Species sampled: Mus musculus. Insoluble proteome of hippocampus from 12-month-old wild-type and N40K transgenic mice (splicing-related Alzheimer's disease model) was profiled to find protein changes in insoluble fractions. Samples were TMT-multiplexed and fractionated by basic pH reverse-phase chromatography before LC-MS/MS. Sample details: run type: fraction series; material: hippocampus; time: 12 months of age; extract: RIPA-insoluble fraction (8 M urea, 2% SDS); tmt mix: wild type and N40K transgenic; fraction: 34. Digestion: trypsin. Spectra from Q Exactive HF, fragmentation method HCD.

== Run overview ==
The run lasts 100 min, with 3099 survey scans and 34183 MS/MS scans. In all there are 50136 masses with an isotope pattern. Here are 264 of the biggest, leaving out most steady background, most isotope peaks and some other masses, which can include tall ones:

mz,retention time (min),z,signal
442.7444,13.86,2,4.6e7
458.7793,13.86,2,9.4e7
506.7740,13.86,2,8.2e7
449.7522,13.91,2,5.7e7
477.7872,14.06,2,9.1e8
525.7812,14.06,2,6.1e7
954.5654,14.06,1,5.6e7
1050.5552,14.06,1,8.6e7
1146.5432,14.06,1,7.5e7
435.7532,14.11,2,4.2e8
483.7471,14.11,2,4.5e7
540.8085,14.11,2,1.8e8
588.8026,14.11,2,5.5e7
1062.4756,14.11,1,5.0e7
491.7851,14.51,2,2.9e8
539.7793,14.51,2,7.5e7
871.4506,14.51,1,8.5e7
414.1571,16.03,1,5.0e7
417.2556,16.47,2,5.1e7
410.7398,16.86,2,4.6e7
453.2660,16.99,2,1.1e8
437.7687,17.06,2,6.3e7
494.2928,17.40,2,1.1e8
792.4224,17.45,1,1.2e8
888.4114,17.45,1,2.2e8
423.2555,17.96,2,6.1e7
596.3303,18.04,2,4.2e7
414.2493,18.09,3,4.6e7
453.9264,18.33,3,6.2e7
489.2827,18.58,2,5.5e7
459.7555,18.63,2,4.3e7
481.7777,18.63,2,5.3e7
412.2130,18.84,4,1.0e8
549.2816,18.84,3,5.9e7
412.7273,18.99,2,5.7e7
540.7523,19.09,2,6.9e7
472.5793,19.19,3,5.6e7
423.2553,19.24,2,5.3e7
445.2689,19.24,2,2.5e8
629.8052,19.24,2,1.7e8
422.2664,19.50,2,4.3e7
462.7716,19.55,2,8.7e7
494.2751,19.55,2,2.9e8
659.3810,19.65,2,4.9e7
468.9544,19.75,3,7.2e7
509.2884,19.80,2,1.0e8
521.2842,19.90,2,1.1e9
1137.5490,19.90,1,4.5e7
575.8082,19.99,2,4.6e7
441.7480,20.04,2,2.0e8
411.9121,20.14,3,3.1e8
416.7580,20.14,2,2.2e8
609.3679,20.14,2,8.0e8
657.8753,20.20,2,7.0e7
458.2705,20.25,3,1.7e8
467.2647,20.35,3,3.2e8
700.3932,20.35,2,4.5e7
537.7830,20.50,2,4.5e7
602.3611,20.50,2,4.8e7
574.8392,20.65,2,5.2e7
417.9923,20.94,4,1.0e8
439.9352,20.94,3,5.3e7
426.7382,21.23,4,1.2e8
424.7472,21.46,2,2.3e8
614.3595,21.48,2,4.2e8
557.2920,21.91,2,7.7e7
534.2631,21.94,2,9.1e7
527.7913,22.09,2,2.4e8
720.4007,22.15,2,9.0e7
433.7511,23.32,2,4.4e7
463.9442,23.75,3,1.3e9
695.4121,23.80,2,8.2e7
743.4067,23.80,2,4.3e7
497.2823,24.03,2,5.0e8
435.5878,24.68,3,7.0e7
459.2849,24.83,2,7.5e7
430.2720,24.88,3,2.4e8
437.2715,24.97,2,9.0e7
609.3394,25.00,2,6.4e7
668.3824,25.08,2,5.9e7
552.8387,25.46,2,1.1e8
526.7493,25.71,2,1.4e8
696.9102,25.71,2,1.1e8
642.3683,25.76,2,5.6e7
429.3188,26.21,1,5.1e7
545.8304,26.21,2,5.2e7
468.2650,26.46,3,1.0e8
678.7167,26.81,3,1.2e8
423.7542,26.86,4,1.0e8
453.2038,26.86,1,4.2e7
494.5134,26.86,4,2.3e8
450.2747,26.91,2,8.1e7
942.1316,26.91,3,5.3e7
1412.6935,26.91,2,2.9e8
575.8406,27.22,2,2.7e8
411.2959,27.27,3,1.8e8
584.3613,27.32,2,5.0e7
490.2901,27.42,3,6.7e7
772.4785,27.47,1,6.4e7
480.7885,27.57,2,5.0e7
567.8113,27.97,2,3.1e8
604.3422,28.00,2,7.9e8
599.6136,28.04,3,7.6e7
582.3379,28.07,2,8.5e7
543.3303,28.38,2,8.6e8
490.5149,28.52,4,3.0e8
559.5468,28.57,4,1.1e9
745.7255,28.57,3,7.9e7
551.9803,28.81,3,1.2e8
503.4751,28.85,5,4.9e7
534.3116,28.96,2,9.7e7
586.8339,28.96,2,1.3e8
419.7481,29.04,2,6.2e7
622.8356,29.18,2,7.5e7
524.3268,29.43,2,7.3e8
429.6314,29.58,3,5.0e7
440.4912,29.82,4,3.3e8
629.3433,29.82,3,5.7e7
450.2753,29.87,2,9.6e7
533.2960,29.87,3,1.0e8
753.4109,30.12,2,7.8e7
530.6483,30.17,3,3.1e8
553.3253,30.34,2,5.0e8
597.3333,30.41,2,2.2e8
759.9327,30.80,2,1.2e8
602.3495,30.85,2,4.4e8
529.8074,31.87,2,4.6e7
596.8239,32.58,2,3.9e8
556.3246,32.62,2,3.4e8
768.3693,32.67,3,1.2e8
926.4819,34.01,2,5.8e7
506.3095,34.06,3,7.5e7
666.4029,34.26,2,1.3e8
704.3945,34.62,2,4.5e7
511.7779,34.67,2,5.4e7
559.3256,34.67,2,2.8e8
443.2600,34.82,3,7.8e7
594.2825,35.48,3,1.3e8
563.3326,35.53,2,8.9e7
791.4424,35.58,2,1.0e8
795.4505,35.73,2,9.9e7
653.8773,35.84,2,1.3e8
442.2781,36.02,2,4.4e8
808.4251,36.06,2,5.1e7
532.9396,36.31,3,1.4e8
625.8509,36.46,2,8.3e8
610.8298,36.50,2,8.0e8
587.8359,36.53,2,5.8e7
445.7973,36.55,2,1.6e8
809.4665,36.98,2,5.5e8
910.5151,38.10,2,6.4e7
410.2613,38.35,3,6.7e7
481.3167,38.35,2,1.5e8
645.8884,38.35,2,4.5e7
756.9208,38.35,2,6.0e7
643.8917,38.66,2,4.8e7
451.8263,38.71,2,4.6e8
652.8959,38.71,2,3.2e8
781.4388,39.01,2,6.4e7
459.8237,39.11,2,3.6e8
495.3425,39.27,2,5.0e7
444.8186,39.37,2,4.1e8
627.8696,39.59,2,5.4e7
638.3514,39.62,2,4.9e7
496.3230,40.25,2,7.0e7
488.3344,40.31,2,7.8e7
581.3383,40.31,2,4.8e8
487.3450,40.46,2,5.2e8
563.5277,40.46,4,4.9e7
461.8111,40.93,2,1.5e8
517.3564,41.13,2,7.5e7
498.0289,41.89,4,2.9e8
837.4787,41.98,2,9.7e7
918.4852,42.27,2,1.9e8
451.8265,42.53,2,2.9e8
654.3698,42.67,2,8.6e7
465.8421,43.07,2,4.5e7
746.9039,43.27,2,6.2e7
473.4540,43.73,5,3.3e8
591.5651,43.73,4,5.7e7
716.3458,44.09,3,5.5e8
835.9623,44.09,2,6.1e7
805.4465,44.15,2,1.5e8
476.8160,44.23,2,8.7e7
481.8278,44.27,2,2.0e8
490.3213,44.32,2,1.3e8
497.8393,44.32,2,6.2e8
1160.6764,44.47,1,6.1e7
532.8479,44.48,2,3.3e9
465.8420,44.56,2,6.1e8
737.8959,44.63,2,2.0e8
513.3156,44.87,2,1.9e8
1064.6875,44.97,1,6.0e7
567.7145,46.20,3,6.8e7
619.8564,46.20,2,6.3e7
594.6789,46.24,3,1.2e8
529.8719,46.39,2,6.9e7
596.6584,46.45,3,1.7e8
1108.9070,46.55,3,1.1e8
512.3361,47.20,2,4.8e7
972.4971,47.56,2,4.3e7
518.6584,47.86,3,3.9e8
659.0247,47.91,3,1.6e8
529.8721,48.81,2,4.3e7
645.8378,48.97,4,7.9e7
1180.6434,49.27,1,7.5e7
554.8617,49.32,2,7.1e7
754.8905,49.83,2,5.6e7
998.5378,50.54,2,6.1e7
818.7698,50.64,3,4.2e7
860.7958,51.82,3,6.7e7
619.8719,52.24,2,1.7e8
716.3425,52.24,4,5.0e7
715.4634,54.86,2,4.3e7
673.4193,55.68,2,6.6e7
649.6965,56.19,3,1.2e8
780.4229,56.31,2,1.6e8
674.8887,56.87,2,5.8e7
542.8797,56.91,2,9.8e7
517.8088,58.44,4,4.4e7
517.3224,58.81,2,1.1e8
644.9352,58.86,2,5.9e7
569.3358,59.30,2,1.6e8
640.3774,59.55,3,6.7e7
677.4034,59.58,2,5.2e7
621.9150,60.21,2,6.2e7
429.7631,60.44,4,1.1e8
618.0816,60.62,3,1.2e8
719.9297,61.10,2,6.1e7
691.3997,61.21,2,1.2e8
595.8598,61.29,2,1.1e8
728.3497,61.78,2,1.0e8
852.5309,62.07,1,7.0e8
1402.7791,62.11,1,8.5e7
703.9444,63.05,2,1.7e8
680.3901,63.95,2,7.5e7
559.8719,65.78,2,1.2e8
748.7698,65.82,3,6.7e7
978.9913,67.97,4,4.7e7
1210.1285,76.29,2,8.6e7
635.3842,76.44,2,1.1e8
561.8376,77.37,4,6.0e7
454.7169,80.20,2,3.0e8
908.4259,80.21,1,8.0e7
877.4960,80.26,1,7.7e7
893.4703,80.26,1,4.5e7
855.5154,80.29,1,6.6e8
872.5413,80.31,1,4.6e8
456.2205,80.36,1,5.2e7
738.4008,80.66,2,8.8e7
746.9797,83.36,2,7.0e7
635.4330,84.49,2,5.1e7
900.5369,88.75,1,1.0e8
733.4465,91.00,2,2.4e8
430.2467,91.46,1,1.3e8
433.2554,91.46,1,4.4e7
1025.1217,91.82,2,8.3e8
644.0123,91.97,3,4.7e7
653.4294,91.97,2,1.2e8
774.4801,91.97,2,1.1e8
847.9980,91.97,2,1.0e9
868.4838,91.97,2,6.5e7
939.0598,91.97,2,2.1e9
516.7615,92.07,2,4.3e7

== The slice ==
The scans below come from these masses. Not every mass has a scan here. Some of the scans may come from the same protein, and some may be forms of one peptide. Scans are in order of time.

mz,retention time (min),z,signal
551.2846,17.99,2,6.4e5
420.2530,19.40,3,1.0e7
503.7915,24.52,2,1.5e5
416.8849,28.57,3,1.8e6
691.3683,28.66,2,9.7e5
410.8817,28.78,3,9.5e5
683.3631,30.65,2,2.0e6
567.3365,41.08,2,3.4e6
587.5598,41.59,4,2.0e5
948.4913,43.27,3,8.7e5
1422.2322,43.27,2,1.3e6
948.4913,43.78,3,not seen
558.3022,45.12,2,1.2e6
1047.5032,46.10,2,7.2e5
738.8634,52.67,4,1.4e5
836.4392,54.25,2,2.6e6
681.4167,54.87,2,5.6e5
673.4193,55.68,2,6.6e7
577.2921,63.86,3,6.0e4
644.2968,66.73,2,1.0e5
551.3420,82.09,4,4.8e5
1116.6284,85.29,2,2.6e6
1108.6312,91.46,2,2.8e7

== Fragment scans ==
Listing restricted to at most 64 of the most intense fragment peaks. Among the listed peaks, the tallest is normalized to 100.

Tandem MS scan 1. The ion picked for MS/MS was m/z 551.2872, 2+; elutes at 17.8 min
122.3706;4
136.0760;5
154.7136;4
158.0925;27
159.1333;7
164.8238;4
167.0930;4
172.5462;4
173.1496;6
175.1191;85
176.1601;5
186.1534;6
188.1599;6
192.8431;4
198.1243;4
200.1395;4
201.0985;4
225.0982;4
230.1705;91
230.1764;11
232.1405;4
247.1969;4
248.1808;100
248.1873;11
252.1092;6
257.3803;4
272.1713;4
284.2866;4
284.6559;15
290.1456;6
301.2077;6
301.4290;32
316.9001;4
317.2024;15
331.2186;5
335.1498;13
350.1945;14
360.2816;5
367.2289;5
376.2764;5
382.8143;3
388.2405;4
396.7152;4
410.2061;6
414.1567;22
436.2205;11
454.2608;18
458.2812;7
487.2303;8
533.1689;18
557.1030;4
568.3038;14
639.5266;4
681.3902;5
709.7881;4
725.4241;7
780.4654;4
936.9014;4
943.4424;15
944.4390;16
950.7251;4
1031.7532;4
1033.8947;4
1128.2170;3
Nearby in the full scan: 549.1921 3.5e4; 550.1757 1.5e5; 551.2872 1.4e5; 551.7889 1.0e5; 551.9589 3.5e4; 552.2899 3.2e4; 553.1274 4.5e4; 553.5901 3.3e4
What each peak is: 175.1191 -> y1, 290.1456 -> y2, 317.2024 -> b1, 454.2608 -> b2, 568.3038 -> b3, 681.3902 -> b4, 158.0925 -> y1-NH3, 230.1705 -> tag ion
Shortlist:
- [TMT6plex]-SHNLMDR [85%]

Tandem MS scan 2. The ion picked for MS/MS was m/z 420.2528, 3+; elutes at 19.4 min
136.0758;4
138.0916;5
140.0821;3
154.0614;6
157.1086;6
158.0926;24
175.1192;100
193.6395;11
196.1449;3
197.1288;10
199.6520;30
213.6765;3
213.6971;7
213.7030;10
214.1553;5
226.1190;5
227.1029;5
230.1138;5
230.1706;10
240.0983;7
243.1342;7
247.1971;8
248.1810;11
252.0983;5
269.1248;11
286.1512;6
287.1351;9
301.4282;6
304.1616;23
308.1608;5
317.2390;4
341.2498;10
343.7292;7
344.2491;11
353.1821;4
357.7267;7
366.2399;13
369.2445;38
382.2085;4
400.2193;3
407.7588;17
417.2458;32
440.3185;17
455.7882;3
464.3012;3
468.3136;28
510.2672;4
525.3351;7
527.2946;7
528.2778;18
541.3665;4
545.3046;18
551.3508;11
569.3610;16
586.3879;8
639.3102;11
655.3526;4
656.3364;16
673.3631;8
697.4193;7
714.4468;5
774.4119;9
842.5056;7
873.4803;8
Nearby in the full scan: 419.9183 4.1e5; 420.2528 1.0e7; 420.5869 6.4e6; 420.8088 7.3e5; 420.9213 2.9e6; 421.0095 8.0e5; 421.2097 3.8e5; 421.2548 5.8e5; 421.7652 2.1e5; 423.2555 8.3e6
What each peak is: 175.1192 -> y1, 304.1616 -> y2, 417.2458 -> y3, 545.3046 -> y4, 673.3631 -> y5, 774.4119 -> y6, 873.4803 -> y7, 193.6395 -> b1^2, 586.3879 -> b3, 714.4468 -> b4, 357.7267 -> b4^2, 842.5056 -> b5, 157.1086 -> y1-H2O, 158.0926 -> y1-NH3, 286.1512 -> y2-H2O, 287.1351 -> y2-NH3, 400.2193 -> y3-NH3, 527.2946 -> y4-H2O, 528.2778 -> y4-NH3, 655.3526 -> y5-H2O, 656.3364 -> y5-NH3, 468.3136 -> b2-NH3, 569.3610 -> b3-NH3, 697.4193 -> b4-NH3, 230.1138 -> TQ internal, 243.1342 -> LE internal, 230.1706 -> tag ion
Shortlist:
- [TMT6plex]-RVTQQLER [99%]

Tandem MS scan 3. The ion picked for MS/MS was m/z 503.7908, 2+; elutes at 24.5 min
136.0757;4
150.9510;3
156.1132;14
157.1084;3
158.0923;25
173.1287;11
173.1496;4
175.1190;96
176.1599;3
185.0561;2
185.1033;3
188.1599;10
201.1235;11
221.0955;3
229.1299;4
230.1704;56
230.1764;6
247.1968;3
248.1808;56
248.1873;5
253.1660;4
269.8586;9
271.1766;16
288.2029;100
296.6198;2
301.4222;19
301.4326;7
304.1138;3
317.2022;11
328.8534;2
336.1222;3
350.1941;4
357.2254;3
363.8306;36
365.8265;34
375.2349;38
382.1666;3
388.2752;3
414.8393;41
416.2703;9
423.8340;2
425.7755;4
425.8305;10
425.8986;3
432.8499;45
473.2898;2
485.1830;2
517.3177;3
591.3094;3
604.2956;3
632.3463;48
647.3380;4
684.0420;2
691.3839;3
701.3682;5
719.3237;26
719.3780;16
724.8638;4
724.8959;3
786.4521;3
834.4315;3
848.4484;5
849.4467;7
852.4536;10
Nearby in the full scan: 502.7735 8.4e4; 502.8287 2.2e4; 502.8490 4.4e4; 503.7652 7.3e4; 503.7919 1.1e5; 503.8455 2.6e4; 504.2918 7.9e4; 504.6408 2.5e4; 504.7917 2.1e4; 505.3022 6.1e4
What each peak is: 175.1190 -> y1, 288.2029 -> y2, 375.2349 -> y3, 591.3094 -> y5, 317.2022 -> b1, 416.2703 -> b2, 517.3177 -> b3, 632.3463 -> b4, 719.3780 -> b5, 157.1084 -> y1-H2O, 158.0923 -> y1-NH3, 271.1766 -> y2-NH3, 357.2254 -> y3-H2O, 701.3682 -> b5-H2O, 388.2752 -> a2, 691.3839 -> a5, 173.1287 -> VT-CO internal, 201.1235 -> VT internal, 304.1138 -> TDS internal, 230.1704 -> tag ion
Shortlist:
- [TMT6plex]-SVTDSIR [75%]

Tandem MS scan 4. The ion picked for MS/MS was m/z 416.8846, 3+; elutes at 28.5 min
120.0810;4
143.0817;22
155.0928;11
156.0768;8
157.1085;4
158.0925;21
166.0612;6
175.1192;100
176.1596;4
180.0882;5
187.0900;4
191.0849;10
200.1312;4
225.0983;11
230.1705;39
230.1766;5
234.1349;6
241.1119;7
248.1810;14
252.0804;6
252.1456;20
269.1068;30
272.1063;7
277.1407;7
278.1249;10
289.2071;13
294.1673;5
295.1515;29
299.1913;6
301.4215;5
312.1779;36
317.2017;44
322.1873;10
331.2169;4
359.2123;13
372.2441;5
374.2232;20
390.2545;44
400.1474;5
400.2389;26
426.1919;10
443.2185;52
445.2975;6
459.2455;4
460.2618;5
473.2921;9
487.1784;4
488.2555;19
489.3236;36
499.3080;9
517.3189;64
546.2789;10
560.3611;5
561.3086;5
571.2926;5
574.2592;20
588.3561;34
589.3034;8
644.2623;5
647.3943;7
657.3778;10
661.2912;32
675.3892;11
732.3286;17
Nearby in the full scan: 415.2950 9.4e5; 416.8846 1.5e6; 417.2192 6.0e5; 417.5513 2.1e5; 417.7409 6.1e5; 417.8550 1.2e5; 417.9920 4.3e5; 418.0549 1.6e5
What each peak is: 175.1192 -> y1, 312.1779 -> y2, 443.2185 -> y3, 574.2592 -> y4, 661.2912 -> y5, 732.3286 -> y6, 317.2017 -> b1, 517.3189 -> b3, 588.3561 -> b4, 675.3892 -> b5, 157.1085 -> y1-H2O, 158.0925 -> y1-NH3, 294.1673 -> y2-H2O, 295.1515 -> y2-NH3, 426.1919 -> y3-NH3, 644.2623 -> y5-NH3, 400.2389 -> b2-H2O, 499.3080 -> b3-H2O, 657.3778 -> b5-H2O, 289.2071 -> a1, 390.2545 -> a2, 489.3236 -> a3, 560.3611 -> a4, 647.3943 -> a5, 241.1119 -> MH-CO internal, 269.1068 -> MH internal, 400.1474 -> MMH internal, 487.1784 -> SMMH internal, 230.1705 -> tag ion
Shortlist:
- [TMT6plex]-STVASMMHR [99%]

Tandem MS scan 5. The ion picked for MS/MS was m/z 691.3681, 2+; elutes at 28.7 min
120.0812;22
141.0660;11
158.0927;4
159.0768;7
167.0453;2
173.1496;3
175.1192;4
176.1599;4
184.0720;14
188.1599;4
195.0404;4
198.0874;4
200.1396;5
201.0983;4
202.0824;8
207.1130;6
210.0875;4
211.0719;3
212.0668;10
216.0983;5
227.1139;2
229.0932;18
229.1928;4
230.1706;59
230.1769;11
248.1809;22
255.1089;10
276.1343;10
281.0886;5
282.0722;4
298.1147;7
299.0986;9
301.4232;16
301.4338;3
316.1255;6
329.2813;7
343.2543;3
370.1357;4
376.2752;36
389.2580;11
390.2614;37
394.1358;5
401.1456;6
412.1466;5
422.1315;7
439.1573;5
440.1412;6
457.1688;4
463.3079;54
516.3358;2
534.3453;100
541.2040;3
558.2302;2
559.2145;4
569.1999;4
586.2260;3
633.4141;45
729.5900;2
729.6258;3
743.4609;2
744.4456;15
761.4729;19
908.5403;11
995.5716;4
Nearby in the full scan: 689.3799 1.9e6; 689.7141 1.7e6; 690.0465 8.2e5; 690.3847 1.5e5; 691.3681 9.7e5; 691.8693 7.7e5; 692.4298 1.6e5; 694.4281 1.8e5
What each peak is: 376.2752 -> y1, 463.3079 -> y2, 534.3453 -> y3, 633.4141 -> y4, 761.4729 -> y5, 908.5403 -> y6, 995.5716 -> y7, 159.0768 -> b2, 516.3358 -> y3-H2O, 743.4609 -> y5-H2O, 744.4456 -> y5-NH3, 141.0660 -> b2-H2O, 255.1089 -> b3-H2O, 370.1357 -> b4-NH3, 457.1688 -> b5-NH3, 184.0720 -> NS-H2O internal, 198.0874 -> TN-H2O internal, 201.0983 -> NN-CO internal, 202.0824 -> NS internal, 216.0983 -> TN internal, 229.0932 -> NN internal, 276.1343 -> FQ internal, 298.1147 -> NNS-H2O internal, 316.1255 -> NNS internal, 120.0812 -> immonium F, 230.1706 -> tag ion
Shortlist:
- GTNNSFQVASK[TMT6plex] [99%]

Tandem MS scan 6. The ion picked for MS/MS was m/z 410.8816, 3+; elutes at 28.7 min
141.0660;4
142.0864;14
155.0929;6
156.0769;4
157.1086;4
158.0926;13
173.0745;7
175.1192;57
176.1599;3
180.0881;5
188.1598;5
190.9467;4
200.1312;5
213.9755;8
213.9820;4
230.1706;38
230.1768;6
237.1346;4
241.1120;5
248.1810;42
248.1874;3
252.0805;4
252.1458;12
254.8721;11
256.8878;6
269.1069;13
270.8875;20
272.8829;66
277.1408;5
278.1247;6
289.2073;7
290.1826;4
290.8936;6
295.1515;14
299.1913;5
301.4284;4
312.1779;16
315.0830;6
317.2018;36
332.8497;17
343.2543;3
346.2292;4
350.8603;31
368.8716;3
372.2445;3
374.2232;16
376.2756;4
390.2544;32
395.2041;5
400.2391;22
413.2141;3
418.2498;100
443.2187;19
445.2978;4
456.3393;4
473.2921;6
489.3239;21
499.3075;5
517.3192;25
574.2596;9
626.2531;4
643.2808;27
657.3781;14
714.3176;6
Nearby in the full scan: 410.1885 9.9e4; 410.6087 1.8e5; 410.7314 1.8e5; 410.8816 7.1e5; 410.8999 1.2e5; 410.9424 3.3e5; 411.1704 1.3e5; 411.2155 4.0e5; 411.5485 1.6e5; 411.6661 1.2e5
Against scan 4, this peptide measures about 18.01 Da lighter. Recurring here: scan 4's b1, b3, y1, y2, y3 and y4. Moved by the same mass: that scan's b5 to 657.3781, y5 to 643.2808, y6 to 714.3176.
What each peak is: 175.1192 -> y1, 312.1779 -> y2, 443.2187 -> y3, 574.2596 -> y4, 643.2808 -> y5, 714.3176 -> y6, 317.2018 -> b1, 418.2498 -> b2, 517.3192 -> b3, 657.3781 -> b5, 157.1086 -> y1-H2O, 158.0926 -> y1-NH3, 295.1515 -> y2-NH3, 626.2531 -> y5-NH3, 400.2391 -> b2-H2O, 499.3075 -> b3-H2O, 289.2073 -> a1, 390.2544 -> a2, 489.3239 -> a3, 141.0660 -> AS[Dehydrated] internal, 241.1120 -> MH-CO internal, 269.1069 -> MH internal, 230.1706 -> tag ion
Shortlist:
- [TMT6plex]-STVAS[Dehydrated]MMHR [90%]

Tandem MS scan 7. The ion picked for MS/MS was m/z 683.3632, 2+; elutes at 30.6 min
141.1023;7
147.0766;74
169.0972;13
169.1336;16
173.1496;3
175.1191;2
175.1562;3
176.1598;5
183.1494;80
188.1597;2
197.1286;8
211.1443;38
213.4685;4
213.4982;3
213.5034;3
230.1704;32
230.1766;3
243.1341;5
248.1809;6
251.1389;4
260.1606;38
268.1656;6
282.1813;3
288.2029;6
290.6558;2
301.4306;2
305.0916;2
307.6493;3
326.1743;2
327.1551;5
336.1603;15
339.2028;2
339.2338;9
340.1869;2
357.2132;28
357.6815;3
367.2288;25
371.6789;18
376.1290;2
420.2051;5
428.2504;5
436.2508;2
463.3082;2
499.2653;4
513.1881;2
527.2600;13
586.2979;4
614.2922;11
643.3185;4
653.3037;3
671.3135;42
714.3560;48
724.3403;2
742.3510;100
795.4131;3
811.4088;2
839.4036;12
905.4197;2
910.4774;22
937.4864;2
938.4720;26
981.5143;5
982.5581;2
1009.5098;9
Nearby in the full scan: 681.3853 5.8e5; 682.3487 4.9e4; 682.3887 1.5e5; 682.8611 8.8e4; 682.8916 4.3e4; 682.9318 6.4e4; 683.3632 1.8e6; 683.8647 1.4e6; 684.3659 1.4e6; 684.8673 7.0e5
What each peak is: 147.0766 -> y1, 260.1606 -> y2, 357.2132 -> y3, 428.2504 -> y4, 367.2288 -> b1, 527.2600 -> b2, 614.2922 -> b3, 671.3135 -> b4, 742.3510 -> b5, 371.6789 -> b5^2, 839.4036 -> b6, 420.2051 -> b6^2, 938.4720 -> b7, 1009.5098 -> b8, 243.1341 -> y2-NH3, 339.2028 -> y3-H2O, 340.1869 -> y3-NH3, 653.3037 -> b4-H2O, 724.3403 -> b5-H2O, 339.2338 -> a1, 499.2653 -> a2, 586.2979 -> a3, 643.3185 -> a4, 714.3560 -> a5, 811.4088 -> a6, 910.4774 -> a7, 981.5143 -> a8, 141.1023 -> AP-CO internal, 169.0972 -> AP internal, 169.1336 -> PV-CO internal, 183.1494 -> PL-CO internal, 197.1286 -> PV internal, 211.1443 -> PL internal, 268.1656 -> APV internal, 282.1813 -> APL internal, 305.0916 -> C[Carbamidomethyl]SG internal, 376.1290 -> C[Carbamidomethyl]SGA internal, 230.1704 -> tag ion
Shortlist:
- [TMT6plex]-HC[Carbamidomethyl]SGAPVAPLQ [99%]

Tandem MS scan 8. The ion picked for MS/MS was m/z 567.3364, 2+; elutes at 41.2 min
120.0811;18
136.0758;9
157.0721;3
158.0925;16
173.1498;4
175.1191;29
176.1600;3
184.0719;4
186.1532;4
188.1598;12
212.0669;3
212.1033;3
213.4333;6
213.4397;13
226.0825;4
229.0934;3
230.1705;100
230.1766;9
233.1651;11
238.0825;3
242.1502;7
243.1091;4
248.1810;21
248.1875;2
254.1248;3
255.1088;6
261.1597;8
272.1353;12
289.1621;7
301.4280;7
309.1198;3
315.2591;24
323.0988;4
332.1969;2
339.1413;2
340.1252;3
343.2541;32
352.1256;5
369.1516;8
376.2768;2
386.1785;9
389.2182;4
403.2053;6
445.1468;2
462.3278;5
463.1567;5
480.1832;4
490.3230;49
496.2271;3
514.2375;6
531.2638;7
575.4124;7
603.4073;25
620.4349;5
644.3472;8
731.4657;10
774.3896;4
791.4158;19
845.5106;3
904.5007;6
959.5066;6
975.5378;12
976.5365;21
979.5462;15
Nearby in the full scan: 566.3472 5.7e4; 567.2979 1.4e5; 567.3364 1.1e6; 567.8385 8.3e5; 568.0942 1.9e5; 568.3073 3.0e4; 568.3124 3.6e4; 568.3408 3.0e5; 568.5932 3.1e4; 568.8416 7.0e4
What each peak is: 175.1191 -> y1, 289.1621 -> y2, 403.2053 -> y3, 531.2638 -> y4, 644.3472 -> y5, 791.4158 -> y6, 343.2541 -> b1, 490.3230 -> b2, 603.4073 -> b3, 731.4657 -> b4, 845.5106 -> b5, 158.0925 -> y1-NH3, 272.1353 -> y2-NH3, 386.1785 -> y3-NH3, 514.2375 -> y4-NH3, 774.3896 -> y6-NH3, 315.2591 -> a1, 462.3278 -> a2, 575.4124 -> a3, 229.0934 -> NN internal, 233.1651 -> FL-CO internal, 242.1502 -> LQ internal, 243.1091 -> QN internal, 261.1597 -> FL internal, 389.2182 -> FLQ internal, 120.0811 -> immonium F, 230.1705 -> tag ion
Shortlist:
- [TMT6plex]-IFLQNNR [99%]

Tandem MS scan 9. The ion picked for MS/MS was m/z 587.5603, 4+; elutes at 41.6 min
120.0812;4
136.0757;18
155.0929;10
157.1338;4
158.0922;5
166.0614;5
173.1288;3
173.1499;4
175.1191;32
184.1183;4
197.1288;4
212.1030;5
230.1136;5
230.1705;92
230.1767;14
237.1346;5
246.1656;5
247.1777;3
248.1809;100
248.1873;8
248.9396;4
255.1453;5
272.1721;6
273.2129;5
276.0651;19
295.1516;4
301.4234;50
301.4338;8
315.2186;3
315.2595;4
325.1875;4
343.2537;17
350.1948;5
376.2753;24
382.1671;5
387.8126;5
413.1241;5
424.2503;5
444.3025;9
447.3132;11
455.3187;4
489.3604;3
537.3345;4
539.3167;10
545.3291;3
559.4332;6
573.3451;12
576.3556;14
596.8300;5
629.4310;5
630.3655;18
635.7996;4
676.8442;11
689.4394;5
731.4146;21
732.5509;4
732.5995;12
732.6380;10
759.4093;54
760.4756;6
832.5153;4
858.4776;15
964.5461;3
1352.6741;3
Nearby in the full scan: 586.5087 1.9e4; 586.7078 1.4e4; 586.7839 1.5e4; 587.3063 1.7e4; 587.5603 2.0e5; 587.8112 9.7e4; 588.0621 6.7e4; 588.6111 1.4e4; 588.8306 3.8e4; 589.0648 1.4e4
What each peak is: 175.1191 -> y1, 272.1721 -> y2, 629.4310 -> y3, 315.2186 -> y3^2, 964.5461 -> y6, 539.3167 -> y7^2, 596.8300 -> y8^2, 1352.6741 -> y9, 676.8442 -> y9^2, 343.2537 -> b1, 444.3025 -> b2, 573.3451 -> b3, 630.3655 -> b4, 759.4093 -> b5, 858.4776 -> b6, 635.7996 -> b9^2, 158.0922 -> y1-NH3, 255.1453 -> y2-NH3, 315.2595 -> a1, 731.4146 -> a5, 413.1241 -> HC[Carbamidomethyl]D internal, 136.0757 -> immonium Y, 230.1705 -> tag ion
Shortlist:
- [TMT6plex]-ITEGEVHC[Carbamidomethyl]DIYGDK[TMT6plex]PR [99%]

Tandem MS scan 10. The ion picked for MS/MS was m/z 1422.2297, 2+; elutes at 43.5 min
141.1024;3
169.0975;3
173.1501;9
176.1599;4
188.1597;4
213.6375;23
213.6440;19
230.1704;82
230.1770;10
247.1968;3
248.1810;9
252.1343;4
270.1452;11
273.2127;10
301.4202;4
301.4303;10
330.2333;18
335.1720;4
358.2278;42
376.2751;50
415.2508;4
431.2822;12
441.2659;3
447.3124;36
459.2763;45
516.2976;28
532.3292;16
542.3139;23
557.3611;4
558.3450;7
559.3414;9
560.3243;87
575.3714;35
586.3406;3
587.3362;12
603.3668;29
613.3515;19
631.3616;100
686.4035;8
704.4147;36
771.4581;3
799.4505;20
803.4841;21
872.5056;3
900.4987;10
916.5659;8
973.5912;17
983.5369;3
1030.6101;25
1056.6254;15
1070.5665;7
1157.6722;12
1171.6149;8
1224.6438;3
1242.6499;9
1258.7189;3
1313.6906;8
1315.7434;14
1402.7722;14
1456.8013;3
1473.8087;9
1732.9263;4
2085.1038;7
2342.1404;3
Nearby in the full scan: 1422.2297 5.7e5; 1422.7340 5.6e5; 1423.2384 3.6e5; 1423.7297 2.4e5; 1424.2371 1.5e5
What each peak is: 376.2751 -> y1, 447.3124 -> y2, 575.3714 -> y3, 704.4147 -> y4, 803.4841 -> y5, 916.5659 -> y6, 973.5912 -> y7, 358.2278 -> b1, 459.2763 -> b2, 560.3243 -> b3, 631.3616 -> b4, 799.4505 -> b6, 900.4987 -> b7, 557.3611 -> y3-H2O, 558.3450 -> y3-NH3, 686.4035 -> y4-H2O, 1056.6254 -> y8-CH4SO, 1157.6722 -> y9-CH4SO, 1258.7189 -> y10-CH4SO, 1315.7434 -> y11-CH4SO, 1402.7722 -> y12-CH4SO, 1473.8087 -> y13-CH4SO, 1732.9263 -> y16-CH4SO, 441.2659 -> b2-H2O, 542.3139 -> b3-H2O, 613.3515 -> b4-H2O, 983.5369 -> b8-CH4SO, 1070.5665 -> b9-CH4SO, 1171.6149 -> b10-CH4SO, 1242.6499 -> b11-CH4SO, 1313.6906 -> b12-CH4SO, 330.2333 -> a1, 431.2822 -> a2, 532.3292 -> a3, 603.3668 -> a4, 771.4581 -> a6, 872.5056 -> a7, 141.1024 -> AP-CO internal, 169.0975 -> AP internal, 252.1343 -> TAP-H2O internal, 270.1452 -> TAP internal, 230.1704 -> tag ion
Shortlist:
- [TMT6plex]-QTTAPATM[Oxidation]STAASGTTM[Oxidation]GLVEQAK[TMT6plex] [99%]

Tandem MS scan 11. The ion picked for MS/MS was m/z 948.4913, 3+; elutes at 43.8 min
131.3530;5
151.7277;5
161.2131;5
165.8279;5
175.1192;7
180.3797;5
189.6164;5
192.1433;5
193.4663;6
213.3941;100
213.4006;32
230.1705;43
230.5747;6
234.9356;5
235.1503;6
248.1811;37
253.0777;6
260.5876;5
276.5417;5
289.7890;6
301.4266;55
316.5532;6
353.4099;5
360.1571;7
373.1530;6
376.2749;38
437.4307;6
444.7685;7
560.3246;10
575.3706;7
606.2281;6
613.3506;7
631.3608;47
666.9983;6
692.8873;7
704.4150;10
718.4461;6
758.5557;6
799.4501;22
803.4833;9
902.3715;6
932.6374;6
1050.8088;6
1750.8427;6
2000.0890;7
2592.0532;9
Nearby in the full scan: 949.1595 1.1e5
Same neutral mass as scan 10, in a different charge state and at about the same time. Shared peaks include that scan's b3, b4, b6, y1, y3, y4 and y5.
What each peak is: 376.2749 -> y1, 575.3706 -> y3, 704.4150 -> y4, 803.4833 -> y5, 560.3246 -> b3, 631.3608 -> b4, 799.4501 -> b6, 613.3506 -> b4-H2O, 230.1705 -> tag ion
Shortlist:
- [TMT6plex]-QTTAPATM[Oxidation]STAASGTTM[Oxidation]GLVEQAK[TMT6plex] [90%]

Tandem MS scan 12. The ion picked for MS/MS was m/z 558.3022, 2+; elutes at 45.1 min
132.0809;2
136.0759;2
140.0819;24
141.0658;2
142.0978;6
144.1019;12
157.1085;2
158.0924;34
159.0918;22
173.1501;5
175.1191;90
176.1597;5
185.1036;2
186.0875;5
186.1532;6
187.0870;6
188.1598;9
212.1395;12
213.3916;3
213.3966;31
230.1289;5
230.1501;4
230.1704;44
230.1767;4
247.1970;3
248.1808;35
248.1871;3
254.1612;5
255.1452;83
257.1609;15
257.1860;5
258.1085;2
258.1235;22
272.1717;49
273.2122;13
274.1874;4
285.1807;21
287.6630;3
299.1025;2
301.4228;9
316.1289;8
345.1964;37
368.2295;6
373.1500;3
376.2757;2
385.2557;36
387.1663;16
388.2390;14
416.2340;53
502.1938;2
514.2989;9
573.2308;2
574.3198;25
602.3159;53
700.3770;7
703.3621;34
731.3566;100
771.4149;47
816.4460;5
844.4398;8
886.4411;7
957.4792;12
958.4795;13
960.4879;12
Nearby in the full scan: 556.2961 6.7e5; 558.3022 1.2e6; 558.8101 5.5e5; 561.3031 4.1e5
What each peak is: 175.1191 -> y1, 272.1717 -> y2, 385.2557 -> y3, 514.2989 -> y4, 700.3770 -> y5, 771.4149 -> y6, 345.1964 -> b1, 416.2340 -> b2, 602.3159 -> b3, 731.3566 -> b4, 844.4398 -> b5, 157.1085 -> y1-H2O, 158.0924 -> y1-NH3, 254.1612 -> y2-H2O, 255.1452 -> y2-NH3, 368.2295 -> y3-NH3, 388.2390 -> a2, 574.3198 -> a3, 703.3621 -> a4, 816.4460 -> a5, 230.1289 -> AW-CO internal, 258.1235 -> AW internal, 316.1289 -> WE internal, 387.1663 -> AWE internal, 159.0918 -> immonium W, 230.1704 -> tag ion
Shortlist:
- [TMT6plex]-DAWEIPR [90%]

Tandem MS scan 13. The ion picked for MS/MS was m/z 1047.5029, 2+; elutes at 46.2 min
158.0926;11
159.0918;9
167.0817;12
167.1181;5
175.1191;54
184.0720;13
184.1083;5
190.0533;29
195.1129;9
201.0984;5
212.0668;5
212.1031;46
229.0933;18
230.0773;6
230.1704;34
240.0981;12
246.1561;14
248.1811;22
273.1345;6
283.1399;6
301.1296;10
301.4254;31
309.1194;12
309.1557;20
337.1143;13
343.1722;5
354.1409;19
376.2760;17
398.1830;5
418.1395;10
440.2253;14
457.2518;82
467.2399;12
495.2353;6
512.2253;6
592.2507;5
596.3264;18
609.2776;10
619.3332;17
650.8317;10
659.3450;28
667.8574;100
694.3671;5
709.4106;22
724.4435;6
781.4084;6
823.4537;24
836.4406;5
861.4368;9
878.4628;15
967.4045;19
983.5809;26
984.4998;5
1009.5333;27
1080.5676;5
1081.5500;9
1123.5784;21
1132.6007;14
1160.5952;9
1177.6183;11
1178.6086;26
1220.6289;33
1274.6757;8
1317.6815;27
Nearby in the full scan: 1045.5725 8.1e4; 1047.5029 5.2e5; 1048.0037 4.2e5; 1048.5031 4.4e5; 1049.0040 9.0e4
What each peak is: 175.1191 -> y1, 246.1561 -> y2, 457.2518 -> y4, 619.3332 -> y10^2, 667.8574 -> y11^2, 190.0533 -> b1, 418.1395 -> b3, 158.0926 -> y1-NH3, 343.1722 -> y3-NH3, 440.2253 -> y4-NH3, 596.3264 -> y5-NH3, 709.4106 -> y6-NH3, 823.4537 -> y7-NH3, 1009.5333 -> y8-NH3, 1123.5784 -> y9-NH3, 1220.6289 -> y10-NH3, 1317.6815 -> y11-NH3, 659.3450 -> y11-NH3^2, 240.0981 -> b2-CH4SO, 354.1409 -> b3-CH4SO, 167.1181 -> PP-CO internal, 184.1083 -> PN-CO internal, 195.1129 -> PP internal, 201.0984 -> NN-CO internal, 212.1031 -> PN internal, 229.0933 -> NN internal, 230.0773 -> ND internal, 273.1345 -> NW-CO internal, 283.1399 -> PNA internal, 301.1296 -> NW internal, 309.1557 -> PPN internal, 398.1830 -> PNW internal, 495.2353 -> PPNW internal, 512.2253 -> PNWN internal, 609.2776 -> PPNWN internal, 781.4084 -> PNWNIR internal, 159.0918 -> immonium W
Shortlist:
- [Acetyl]-M[Oxidation]NNLNDPPNWNIRPNAR [90%]

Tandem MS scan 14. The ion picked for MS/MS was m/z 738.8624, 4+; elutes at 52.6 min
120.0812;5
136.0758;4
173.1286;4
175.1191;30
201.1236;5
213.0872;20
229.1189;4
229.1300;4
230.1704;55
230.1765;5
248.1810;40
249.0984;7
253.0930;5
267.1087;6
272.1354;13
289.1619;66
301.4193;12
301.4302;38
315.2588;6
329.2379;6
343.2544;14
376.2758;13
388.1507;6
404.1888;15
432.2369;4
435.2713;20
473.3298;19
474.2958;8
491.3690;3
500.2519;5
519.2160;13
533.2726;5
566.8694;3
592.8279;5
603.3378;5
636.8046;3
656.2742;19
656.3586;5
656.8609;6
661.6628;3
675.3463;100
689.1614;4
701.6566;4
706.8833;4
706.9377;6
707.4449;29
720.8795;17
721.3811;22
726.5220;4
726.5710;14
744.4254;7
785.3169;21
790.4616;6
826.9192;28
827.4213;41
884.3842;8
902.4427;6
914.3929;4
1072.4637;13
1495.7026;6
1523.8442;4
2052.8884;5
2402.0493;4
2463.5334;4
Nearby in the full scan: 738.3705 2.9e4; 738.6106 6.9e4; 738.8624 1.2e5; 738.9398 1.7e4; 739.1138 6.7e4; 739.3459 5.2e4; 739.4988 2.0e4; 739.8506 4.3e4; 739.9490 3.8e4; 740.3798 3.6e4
What each peak is: 175.1191 -> y1, 289.1619 -> y2, 404.1888 -> y3, 519.2160 -> y4, 656.2742 -> y5, 785.3169 -> y6, 884.3842 -> y7, 1072.4637 -> y9, 343.2544 -> b1, 474.2958 -> b2, 603.3378 -> b3, 656.3586 -> b9^2, 720.8795 -> b10^2, 826.9192 -> b12^2, 272.1354 -> y2-NH3, 902.4427 -> b5-NH3, 500.2519 -> b6-NH3^2, 315.2588 -> a1, 230.1704 -> tag ion, 656.8609 -> b9^2 isotope, 721.3811 -> b10^2 isotope, 827.4213 -> b12^2 isotope
Shortlist:
- [TMT6plex]-IMEC[Carbamidomethyl]RPPVVEPDINSTVEHDDNR picked at isotope +1 [95%]

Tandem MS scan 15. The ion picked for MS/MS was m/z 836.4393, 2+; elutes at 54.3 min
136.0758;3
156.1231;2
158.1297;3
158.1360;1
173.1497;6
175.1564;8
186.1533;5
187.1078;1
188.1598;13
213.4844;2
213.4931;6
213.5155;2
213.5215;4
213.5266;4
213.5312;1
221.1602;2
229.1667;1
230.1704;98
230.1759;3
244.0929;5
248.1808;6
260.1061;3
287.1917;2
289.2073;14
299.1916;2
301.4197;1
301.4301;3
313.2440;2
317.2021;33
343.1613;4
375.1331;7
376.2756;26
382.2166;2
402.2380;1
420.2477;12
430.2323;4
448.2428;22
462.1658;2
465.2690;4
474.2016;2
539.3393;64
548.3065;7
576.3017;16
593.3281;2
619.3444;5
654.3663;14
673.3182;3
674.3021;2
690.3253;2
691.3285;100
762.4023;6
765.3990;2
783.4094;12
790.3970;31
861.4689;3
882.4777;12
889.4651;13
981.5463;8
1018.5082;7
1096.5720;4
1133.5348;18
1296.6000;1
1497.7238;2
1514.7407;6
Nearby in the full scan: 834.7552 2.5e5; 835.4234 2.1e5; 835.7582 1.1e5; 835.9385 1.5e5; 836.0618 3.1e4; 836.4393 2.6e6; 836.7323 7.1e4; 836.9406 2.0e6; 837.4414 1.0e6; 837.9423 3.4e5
What each peak is: 376.2756 -> y1, 539.3393 -> y2, 654.3663 -> y3, 783.4094 -> y4, 882.4777 -> y5, 981.5463 -> y6, 1096.5720 -> y7, 317.2021 -> b1, 448.2428 -> b2, 576.3017 -> b3, 691.3285 -> b4, 790.3970 -> b5, 889.4651 -> b6, 1018.5082 -> b7, 1133.5348 -> b8, 1296.6000 -> b9, 765.3990 -> y4-H2O, 430.2323 -> b2-H2O, 673.3182 -> b4-H2O, 674.3021 -> b4-NH3, 289.2073 -> a1, 420.2477 -> a2, 548.3065 -> a3, 762.4023 -> a5, 861.4689 -> a6, 244.0929 -> QD internal, 260.1061 -> MQ internal, 343.1613 -> QDV internal, 375.1331 -> MQD internal, 474.2016 -> MQDV internal, 136.0758 -> immonium Y, 230.1704 -> tag ion
Shortlist:
- [TMT6plex]-SMQDVVEDYK[TMT6plex] [99%]

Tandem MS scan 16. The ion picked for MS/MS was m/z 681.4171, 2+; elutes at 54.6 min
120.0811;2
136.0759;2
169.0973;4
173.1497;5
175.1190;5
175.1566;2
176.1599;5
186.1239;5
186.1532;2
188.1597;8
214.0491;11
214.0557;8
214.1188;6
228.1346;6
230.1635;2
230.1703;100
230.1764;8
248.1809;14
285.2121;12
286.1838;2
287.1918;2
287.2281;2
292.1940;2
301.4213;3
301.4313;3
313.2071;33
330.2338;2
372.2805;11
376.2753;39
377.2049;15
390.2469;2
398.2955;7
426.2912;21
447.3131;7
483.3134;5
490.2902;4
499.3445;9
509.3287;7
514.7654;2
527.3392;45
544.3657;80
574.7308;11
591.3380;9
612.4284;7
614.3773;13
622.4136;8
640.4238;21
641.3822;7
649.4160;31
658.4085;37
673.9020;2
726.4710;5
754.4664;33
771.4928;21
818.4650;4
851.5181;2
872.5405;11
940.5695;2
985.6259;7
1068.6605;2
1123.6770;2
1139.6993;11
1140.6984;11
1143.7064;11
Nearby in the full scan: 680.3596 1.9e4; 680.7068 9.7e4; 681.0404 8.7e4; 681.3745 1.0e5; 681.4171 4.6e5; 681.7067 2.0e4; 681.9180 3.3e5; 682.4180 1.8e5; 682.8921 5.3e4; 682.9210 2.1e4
What each peak is: 376.2753 -> y1, 447.3131 -> y2, 544.3657 -> y3, 658.4085 -> y4, 771.4928 -> y5, 872.5405 -> y6, 985.6259 -> y7, 377.2049 -> b1, 490.2902 -> b2, 591.3380 -> b3, 818.4650 -> b5, 527.3392 -> y3-NH3, 641.3822 -> y4-NH3, 754.4664 -> y5-NH3, 426.2912 -> b2-CH4SO, 640.4238 -> b4-CH4SO, 851.5181 -> b6-CH4SO, 649.4160 -> parent-CH4SO^2, 169.0973 -> PA internal, 228.1346 -> IN internal, 230.1703 -> tag ion
Shortlist:
- [TMT6plex]-M[Oxidation]LTINPAK[TMT6plex] [99%]

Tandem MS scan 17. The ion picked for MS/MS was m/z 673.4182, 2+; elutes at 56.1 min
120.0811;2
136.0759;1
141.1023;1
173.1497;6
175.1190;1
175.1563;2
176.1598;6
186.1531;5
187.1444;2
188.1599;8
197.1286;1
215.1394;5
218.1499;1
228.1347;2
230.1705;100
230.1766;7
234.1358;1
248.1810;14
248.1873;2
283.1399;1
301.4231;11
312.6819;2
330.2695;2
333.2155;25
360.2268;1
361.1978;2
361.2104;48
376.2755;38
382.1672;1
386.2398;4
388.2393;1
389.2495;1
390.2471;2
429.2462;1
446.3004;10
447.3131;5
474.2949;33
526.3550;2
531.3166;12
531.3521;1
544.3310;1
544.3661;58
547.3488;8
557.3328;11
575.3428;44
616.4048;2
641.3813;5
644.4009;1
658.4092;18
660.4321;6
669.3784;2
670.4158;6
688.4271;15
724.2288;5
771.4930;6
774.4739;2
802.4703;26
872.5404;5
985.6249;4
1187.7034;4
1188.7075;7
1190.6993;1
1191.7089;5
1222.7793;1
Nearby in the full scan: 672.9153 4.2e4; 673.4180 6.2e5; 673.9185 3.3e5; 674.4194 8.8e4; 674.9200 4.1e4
Against scan 16, this peptide measures about 16.00 Da lighter. The peaks in common include that scan's y1, y2, y3, y4, y5, y6 and y7. Moved by the same mass: scan 16's b1 to 361.2104, b2 to 474.2949, b3 to 575.3428, b5 to 802.4703.
What each peak is: 376.2755 -> y1, 447.3131 -> y2, 544.3661 -> y3, 658.4092 -> y4, 771.4930 -> y5, 872.5404 -> y6, 985.6249 -> y7, 361.2104 -> b1, 474.2949 -> b2, 575.3428 -> b3, 688.4271 -> b4, 802.4703 -> b5, 526.3550 -> y3-H2O, 641.3813 -> y4-NH3, 557.3328 -> b3-H2O, 670.4158 -> b4-H2O, 333.2155 -> a1, 446.3004 -> a2, 547.3488 -> a3, 660.4321 -> a4, 774.4739 -> a5, 187.1444 -> LT-CO internal, 197.1286 -> LT-H2O internal, 215.1394 -> LT internal, 228.1347 -> IN internal, 283.1399 -> NPA internal, 230.1705 -> tag ion
Shortlist:
- [TMT6plex]-MLTINPAK[TMT6plex] [99%]

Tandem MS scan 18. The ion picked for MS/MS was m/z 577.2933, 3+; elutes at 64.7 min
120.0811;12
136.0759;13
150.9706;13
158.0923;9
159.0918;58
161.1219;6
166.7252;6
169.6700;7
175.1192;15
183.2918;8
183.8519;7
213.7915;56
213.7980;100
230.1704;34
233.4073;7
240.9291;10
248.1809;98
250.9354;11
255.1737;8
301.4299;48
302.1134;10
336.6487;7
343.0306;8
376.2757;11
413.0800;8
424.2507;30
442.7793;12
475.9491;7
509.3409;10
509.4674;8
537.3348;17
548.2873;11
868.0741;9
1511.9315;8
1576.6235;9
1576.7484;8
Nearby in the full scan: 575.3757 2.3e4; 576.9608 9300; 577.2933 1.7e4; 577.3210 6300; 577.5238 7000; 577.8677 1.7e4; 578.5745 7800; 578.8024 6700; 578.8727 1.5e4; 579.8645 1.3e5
What each peak is: none made
Shortlist: unidentified

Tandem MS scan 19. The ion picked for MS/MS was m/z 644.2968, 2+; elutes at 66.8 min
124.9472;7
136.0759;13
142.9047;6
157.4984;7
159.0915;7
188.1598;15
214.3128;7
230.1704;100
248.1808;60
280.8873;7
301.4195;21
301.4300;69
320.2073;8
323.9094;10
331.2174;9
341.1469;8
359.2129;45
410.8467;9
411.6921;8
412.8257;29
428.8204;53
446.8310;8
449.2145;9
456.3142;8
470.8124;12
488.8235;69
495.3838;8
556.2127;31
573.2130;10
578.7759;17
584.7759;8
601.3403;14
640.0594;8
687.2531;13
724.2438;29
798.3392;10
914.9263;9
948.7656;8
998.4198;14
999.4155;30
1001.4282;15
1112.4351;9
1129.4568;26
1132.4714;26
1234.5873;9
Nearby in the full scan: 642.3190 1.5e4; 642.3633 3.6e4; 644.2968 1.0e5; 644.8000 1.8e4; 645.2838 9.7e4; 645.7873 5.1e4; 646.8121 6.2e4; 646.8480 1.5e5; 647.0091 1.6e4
What each peak is: none made
Shortlist: unidentified

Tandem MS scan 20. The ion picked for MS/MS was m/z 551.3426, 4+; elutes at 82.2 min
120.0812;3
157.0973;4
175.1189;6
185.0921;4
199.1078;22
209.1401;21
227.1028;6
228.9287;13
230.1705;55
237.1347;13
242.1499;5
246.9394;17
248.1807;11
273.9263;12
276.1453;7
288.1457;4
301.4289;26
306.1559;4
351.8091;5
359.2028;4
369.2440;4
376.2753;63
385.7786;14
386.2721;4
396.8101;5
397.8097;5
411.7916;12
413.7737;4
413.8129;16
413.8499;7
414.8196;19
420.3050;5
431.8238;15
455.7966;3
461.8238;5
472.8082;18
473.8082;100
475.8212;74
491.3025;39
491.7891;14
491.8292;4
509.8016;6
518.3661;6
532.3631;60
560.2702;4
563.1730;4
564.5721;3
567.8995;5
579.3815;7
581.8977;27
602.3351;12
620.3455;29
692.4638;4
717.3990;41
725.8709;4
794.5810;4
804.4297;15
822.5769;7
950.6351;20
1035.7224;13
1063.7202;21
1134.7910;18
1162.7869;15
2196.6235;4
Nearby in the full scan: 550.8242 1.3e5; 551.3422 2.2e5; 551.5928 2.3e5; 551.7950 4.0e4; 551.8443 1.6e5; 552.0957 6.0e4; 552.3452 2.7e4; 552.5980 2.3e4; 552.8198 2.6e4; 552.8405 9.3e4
What each peak is: 376.2753 -> y1, 491.3025 -> y2, 620.3455 -> y3, 717.3990 -> y4, 359.2028 -> y4^2, 804.4297 -> y5, 386.2721 -> b1, 822.5769 -> b5, 411.7916 -> b5^2, 950.6351 -> b6, 475.8212 -> b6^2, 1063.7202 -> b7, 532.3631 -> b7^2, 1162.7869 -> b8, 581.8977 -> b8^2, 602.3351 -> y3-H2O, 579.3815 -> b3-NH3, 692.4638 -> b4-NH3, 794.5810 -> a5, 1035.7224 -> a7, 1134.7910 -> a8, 157.0973 -> SP-CO internal, 185.0921 -> SP internal, 199.1078 -> PE-CO internal, 209.1401 -> VH-CO internal, 227.1028 -> PE internal, 237.1347 -> VH internal, 242.1499 -> LQ internal, 230.1705 -> tag ion
Shortlist:
- [TMT6plex]-RPLILQLVHVSPEDK[TMT6plex] [99%]

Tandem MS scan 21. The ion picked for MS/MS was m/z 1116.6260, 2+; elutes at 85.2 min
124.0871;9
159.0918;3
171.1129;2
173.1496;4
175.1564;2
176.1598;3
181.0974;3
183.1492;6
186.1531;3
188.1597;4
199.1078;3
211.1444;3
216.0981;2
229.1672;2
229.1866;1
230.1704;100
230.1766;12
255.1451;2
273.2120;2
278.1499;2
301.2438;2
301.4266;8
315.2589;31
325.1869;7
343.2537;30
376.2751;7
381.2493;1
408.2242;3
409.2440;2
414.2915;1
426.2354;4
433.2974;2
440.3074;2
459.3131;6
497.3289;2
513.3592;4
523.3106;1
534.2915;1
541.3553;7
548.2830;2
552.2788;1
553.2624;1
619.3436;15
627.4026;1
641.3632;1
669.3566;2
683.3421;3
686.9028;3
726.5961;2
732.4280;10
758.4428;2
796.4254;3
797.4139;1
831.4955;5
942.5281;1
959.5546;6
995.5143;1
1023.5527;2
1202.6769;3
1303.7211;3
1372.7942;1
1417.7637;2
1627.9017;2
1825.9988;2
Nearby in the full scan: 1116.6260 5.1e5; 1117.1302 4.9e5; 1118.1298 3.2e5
What each peak is: 376.2751 -> y1, 523.3106 -> y2, 683.3421 -> y3, 796.4254 -> y4, 1023.5527 -> y6, 343.2537 -> b1, 440.3074 -> b2, 541.3553 -> b3, 459.3131 -> y2-CH4SO, 619.3436 -> y3-CH4SO, 732.4280 -> y4-CH4SO, 831.4955 -> y5-CH4SO, 959.5546 -> y6-CH4SO, 1202.6769 -> y9-CH4SO, 1303.7211 -> y10-CH4SO, 1417.7637 -> y11-CH4SO, 1627.9017 -> y13-CH4SO, 1825.9988 -> y15-CH4SO, 315.2589 -> a1, 513.3592 -> a3, 325.1869 -> PLN internal, 409.2440 -> PTPL internal, 426.2354 -> TPLN internal, 230.1704 -> tag ion
Shortlist:
- [TMT6plex]-IPTPLNTSGVQVIC[Carbamidomethyl]M[Oxidation]K[TMT6plex] [99%]

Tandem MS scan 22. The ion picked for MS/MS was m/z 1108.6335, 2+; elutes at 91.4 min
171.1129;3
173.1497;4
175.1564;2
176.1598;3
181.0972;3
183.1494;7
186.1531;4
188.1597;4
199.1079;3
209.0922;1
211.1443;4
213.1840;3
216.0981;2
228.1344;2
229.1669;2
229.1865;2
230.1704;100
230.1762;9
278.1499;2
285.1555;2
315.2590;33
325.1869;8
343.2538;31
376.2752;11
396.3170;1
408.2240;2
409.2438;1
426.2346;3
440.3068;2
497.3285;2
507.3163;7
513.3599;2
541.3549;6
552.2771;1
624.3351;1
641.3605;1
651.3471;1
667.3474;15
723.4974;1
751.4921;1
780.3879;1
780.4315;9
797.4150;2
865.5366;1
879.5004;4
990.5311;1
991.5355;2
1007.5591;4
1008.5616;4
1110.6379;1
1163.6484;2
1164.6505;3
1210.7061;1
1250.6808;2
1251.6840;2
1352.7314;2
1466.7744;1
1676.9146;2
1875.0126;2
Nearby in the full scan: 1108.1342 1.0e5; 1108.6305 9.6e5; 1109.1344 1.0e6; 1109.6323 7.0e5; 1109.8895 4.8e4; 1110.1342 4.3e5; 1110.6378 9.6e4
Relative to scan 21, the neutral mass is about 15.99 Da lighter. Shared peaks include scan 21's b1, b2, b3 and y1. Moved by the same mass: scan 21's y2 to 507.3163, y3 to 667.3474, y4 to 780.4315, y6 to 1007.5591.
What each peak is: 376.2752 -> y1, 507.3163 -> y2, 667.3474 -> y3, 780.4315 -> y4, 879.5004 -> y5, 1007.5591 -> y6, 1163.6484 -> y8, 1250.6808 -> y9, 343.2538 -> b1, 440.3068 -> b2, 541.3549 -> b3, 751.4921 -> b5, 865.5366 -> b6, 1110.6379 -> b9, 990.5311 -> y6-NH3, 315.2590 -> a1, 513.3599 -> a3, 723.4974 -> a5, 285.1555 -> GVQ internal, 325.1869 -> PLN internal, 409.2438 -> PTPL internal, 426.2346 -> TPLN internal, 624.3351 -> PTPLNT internal, 230.1704 -> tag ion, 991.5355 -> y6-NH3 isotope, 1008.5616 -> y6 isotope, 1164.6505 -> y8 isotope, 1251.6840 -> y9 isotope
Shortlist:
- [TMT6plex]-IPTPLNTSGVQVIC[Carbamidomethyl]MK[TMT6plex] [99%]

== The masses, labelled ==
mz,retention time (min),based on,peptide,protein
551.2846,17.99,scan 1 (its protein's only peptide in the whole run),[TMT6plex]-SHNLMDR,Zc3hav1 (rests on one peptide)
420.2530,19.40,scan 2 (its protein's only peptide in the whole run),[TMT6plex]-RVTQQLER,Chmp6 (rests on one peptide)
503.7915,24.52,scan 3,[TMT6plex]-SVTDSIR (uncertain),"Dnm1l, if the peptide is right"
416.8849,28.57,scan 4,[TMT6plex]-STVASMMHR,Camk2b (or a close relative)
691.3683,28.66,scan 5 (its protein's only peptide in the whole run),GTNNSFQVASK[TMT6plex],Pde2a (rests on one peptide)
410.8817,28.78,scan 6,[TMT6plex]-STVAS[Dehydrated]MMHR,Camk2b (or a close relative)
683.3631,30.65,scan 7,[TMT6plex]-HC[Carbamidomethyl]SGAPVAPLQ,Camk2b
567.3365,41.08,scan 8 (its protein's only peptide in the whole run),[TMT6plex]-IFLQNNR,Rtn4rl1 (rests on one peptide)
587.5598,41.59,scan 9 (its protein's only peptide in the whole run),[TMT6plex]-ITEGEVHC[Carbamidomethyl]DIYGDK[TMT6plex]PR,Depdc5 (rests on one peptide)
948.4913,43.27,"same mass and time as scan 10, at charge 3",[TMT6plex]-QTTAPATM[Oxidation]STAASGTTM[Oxidation]GLVEQAK[TMT6plex],Camk2b
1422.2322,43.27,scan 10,[TMT6plex]-QTTAPATM[Oxidation]STAASGTTM[Oxidation]GLVEQAK[TMT6plex],Camk2b
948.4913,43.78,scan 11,[TMT6plex]-QTTAPATM[Oxidation]STAASGTTM[Oxidation]GLVEQAK[TMT6plex],Camk2b
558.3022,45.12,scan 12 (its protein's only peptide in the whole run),[TMT6plex]-DAWEIPR,Yes1 (or a close relative) (rests on one peptide)
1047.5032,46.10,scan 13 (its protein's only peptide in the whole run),[Acetyl]-M[Oxidation]NNLNDPPNWNIRPNAR,Ccdc127 (rests on one peptide)
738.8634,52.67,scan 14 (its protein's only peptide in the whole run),[TMT6plex]-IMEC[Carbamidomethyl]RPPVVEPDINSTVEHDDNR picked at isotope +1,Kmt2a (rests on one peptide)
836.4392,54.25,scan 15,[TMT6plex]-SMQDVVEDYK[TMT6plex],-
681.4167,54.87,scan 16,[TMT6plex]-M[Oxidation]LTINPAK[TMT6plex],Camk2b (or a close relative)
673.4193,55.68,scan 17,[TMT6plex]-MLTINPAK[TMT6plex],Camk2b (or a close relative)
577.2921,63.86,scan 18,unlabelled,-
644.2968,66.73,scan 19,unlabelled,-
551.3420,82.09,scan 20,[TMT6plex]-RPLILQLVHVSPEDK[TMT6plex],Dnm1l
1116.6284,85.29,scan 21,[TMT6plex]-IPTPLNTSGVQVIC[Carbamidomethyl]M[Oxidation]K[TMT6plex],Ap2m1
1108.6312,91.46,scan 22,[TMT6plex]-IPTPLNTSGVQVIC[Carbamidomethyl]MK[TMT6plex],Ap2m1

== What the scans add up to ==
- Scans 4, 6, 7, 10, 11, 16 and 17: 4 peptides of Calcium/calmodulin-dependent protein kinase type II subunit beta (Camk2b, P28652). These scans cover residues 252-259, 276-284, 319-342 and 532-542 of its 542 residues. 2 of the peptides could also come from a close relative.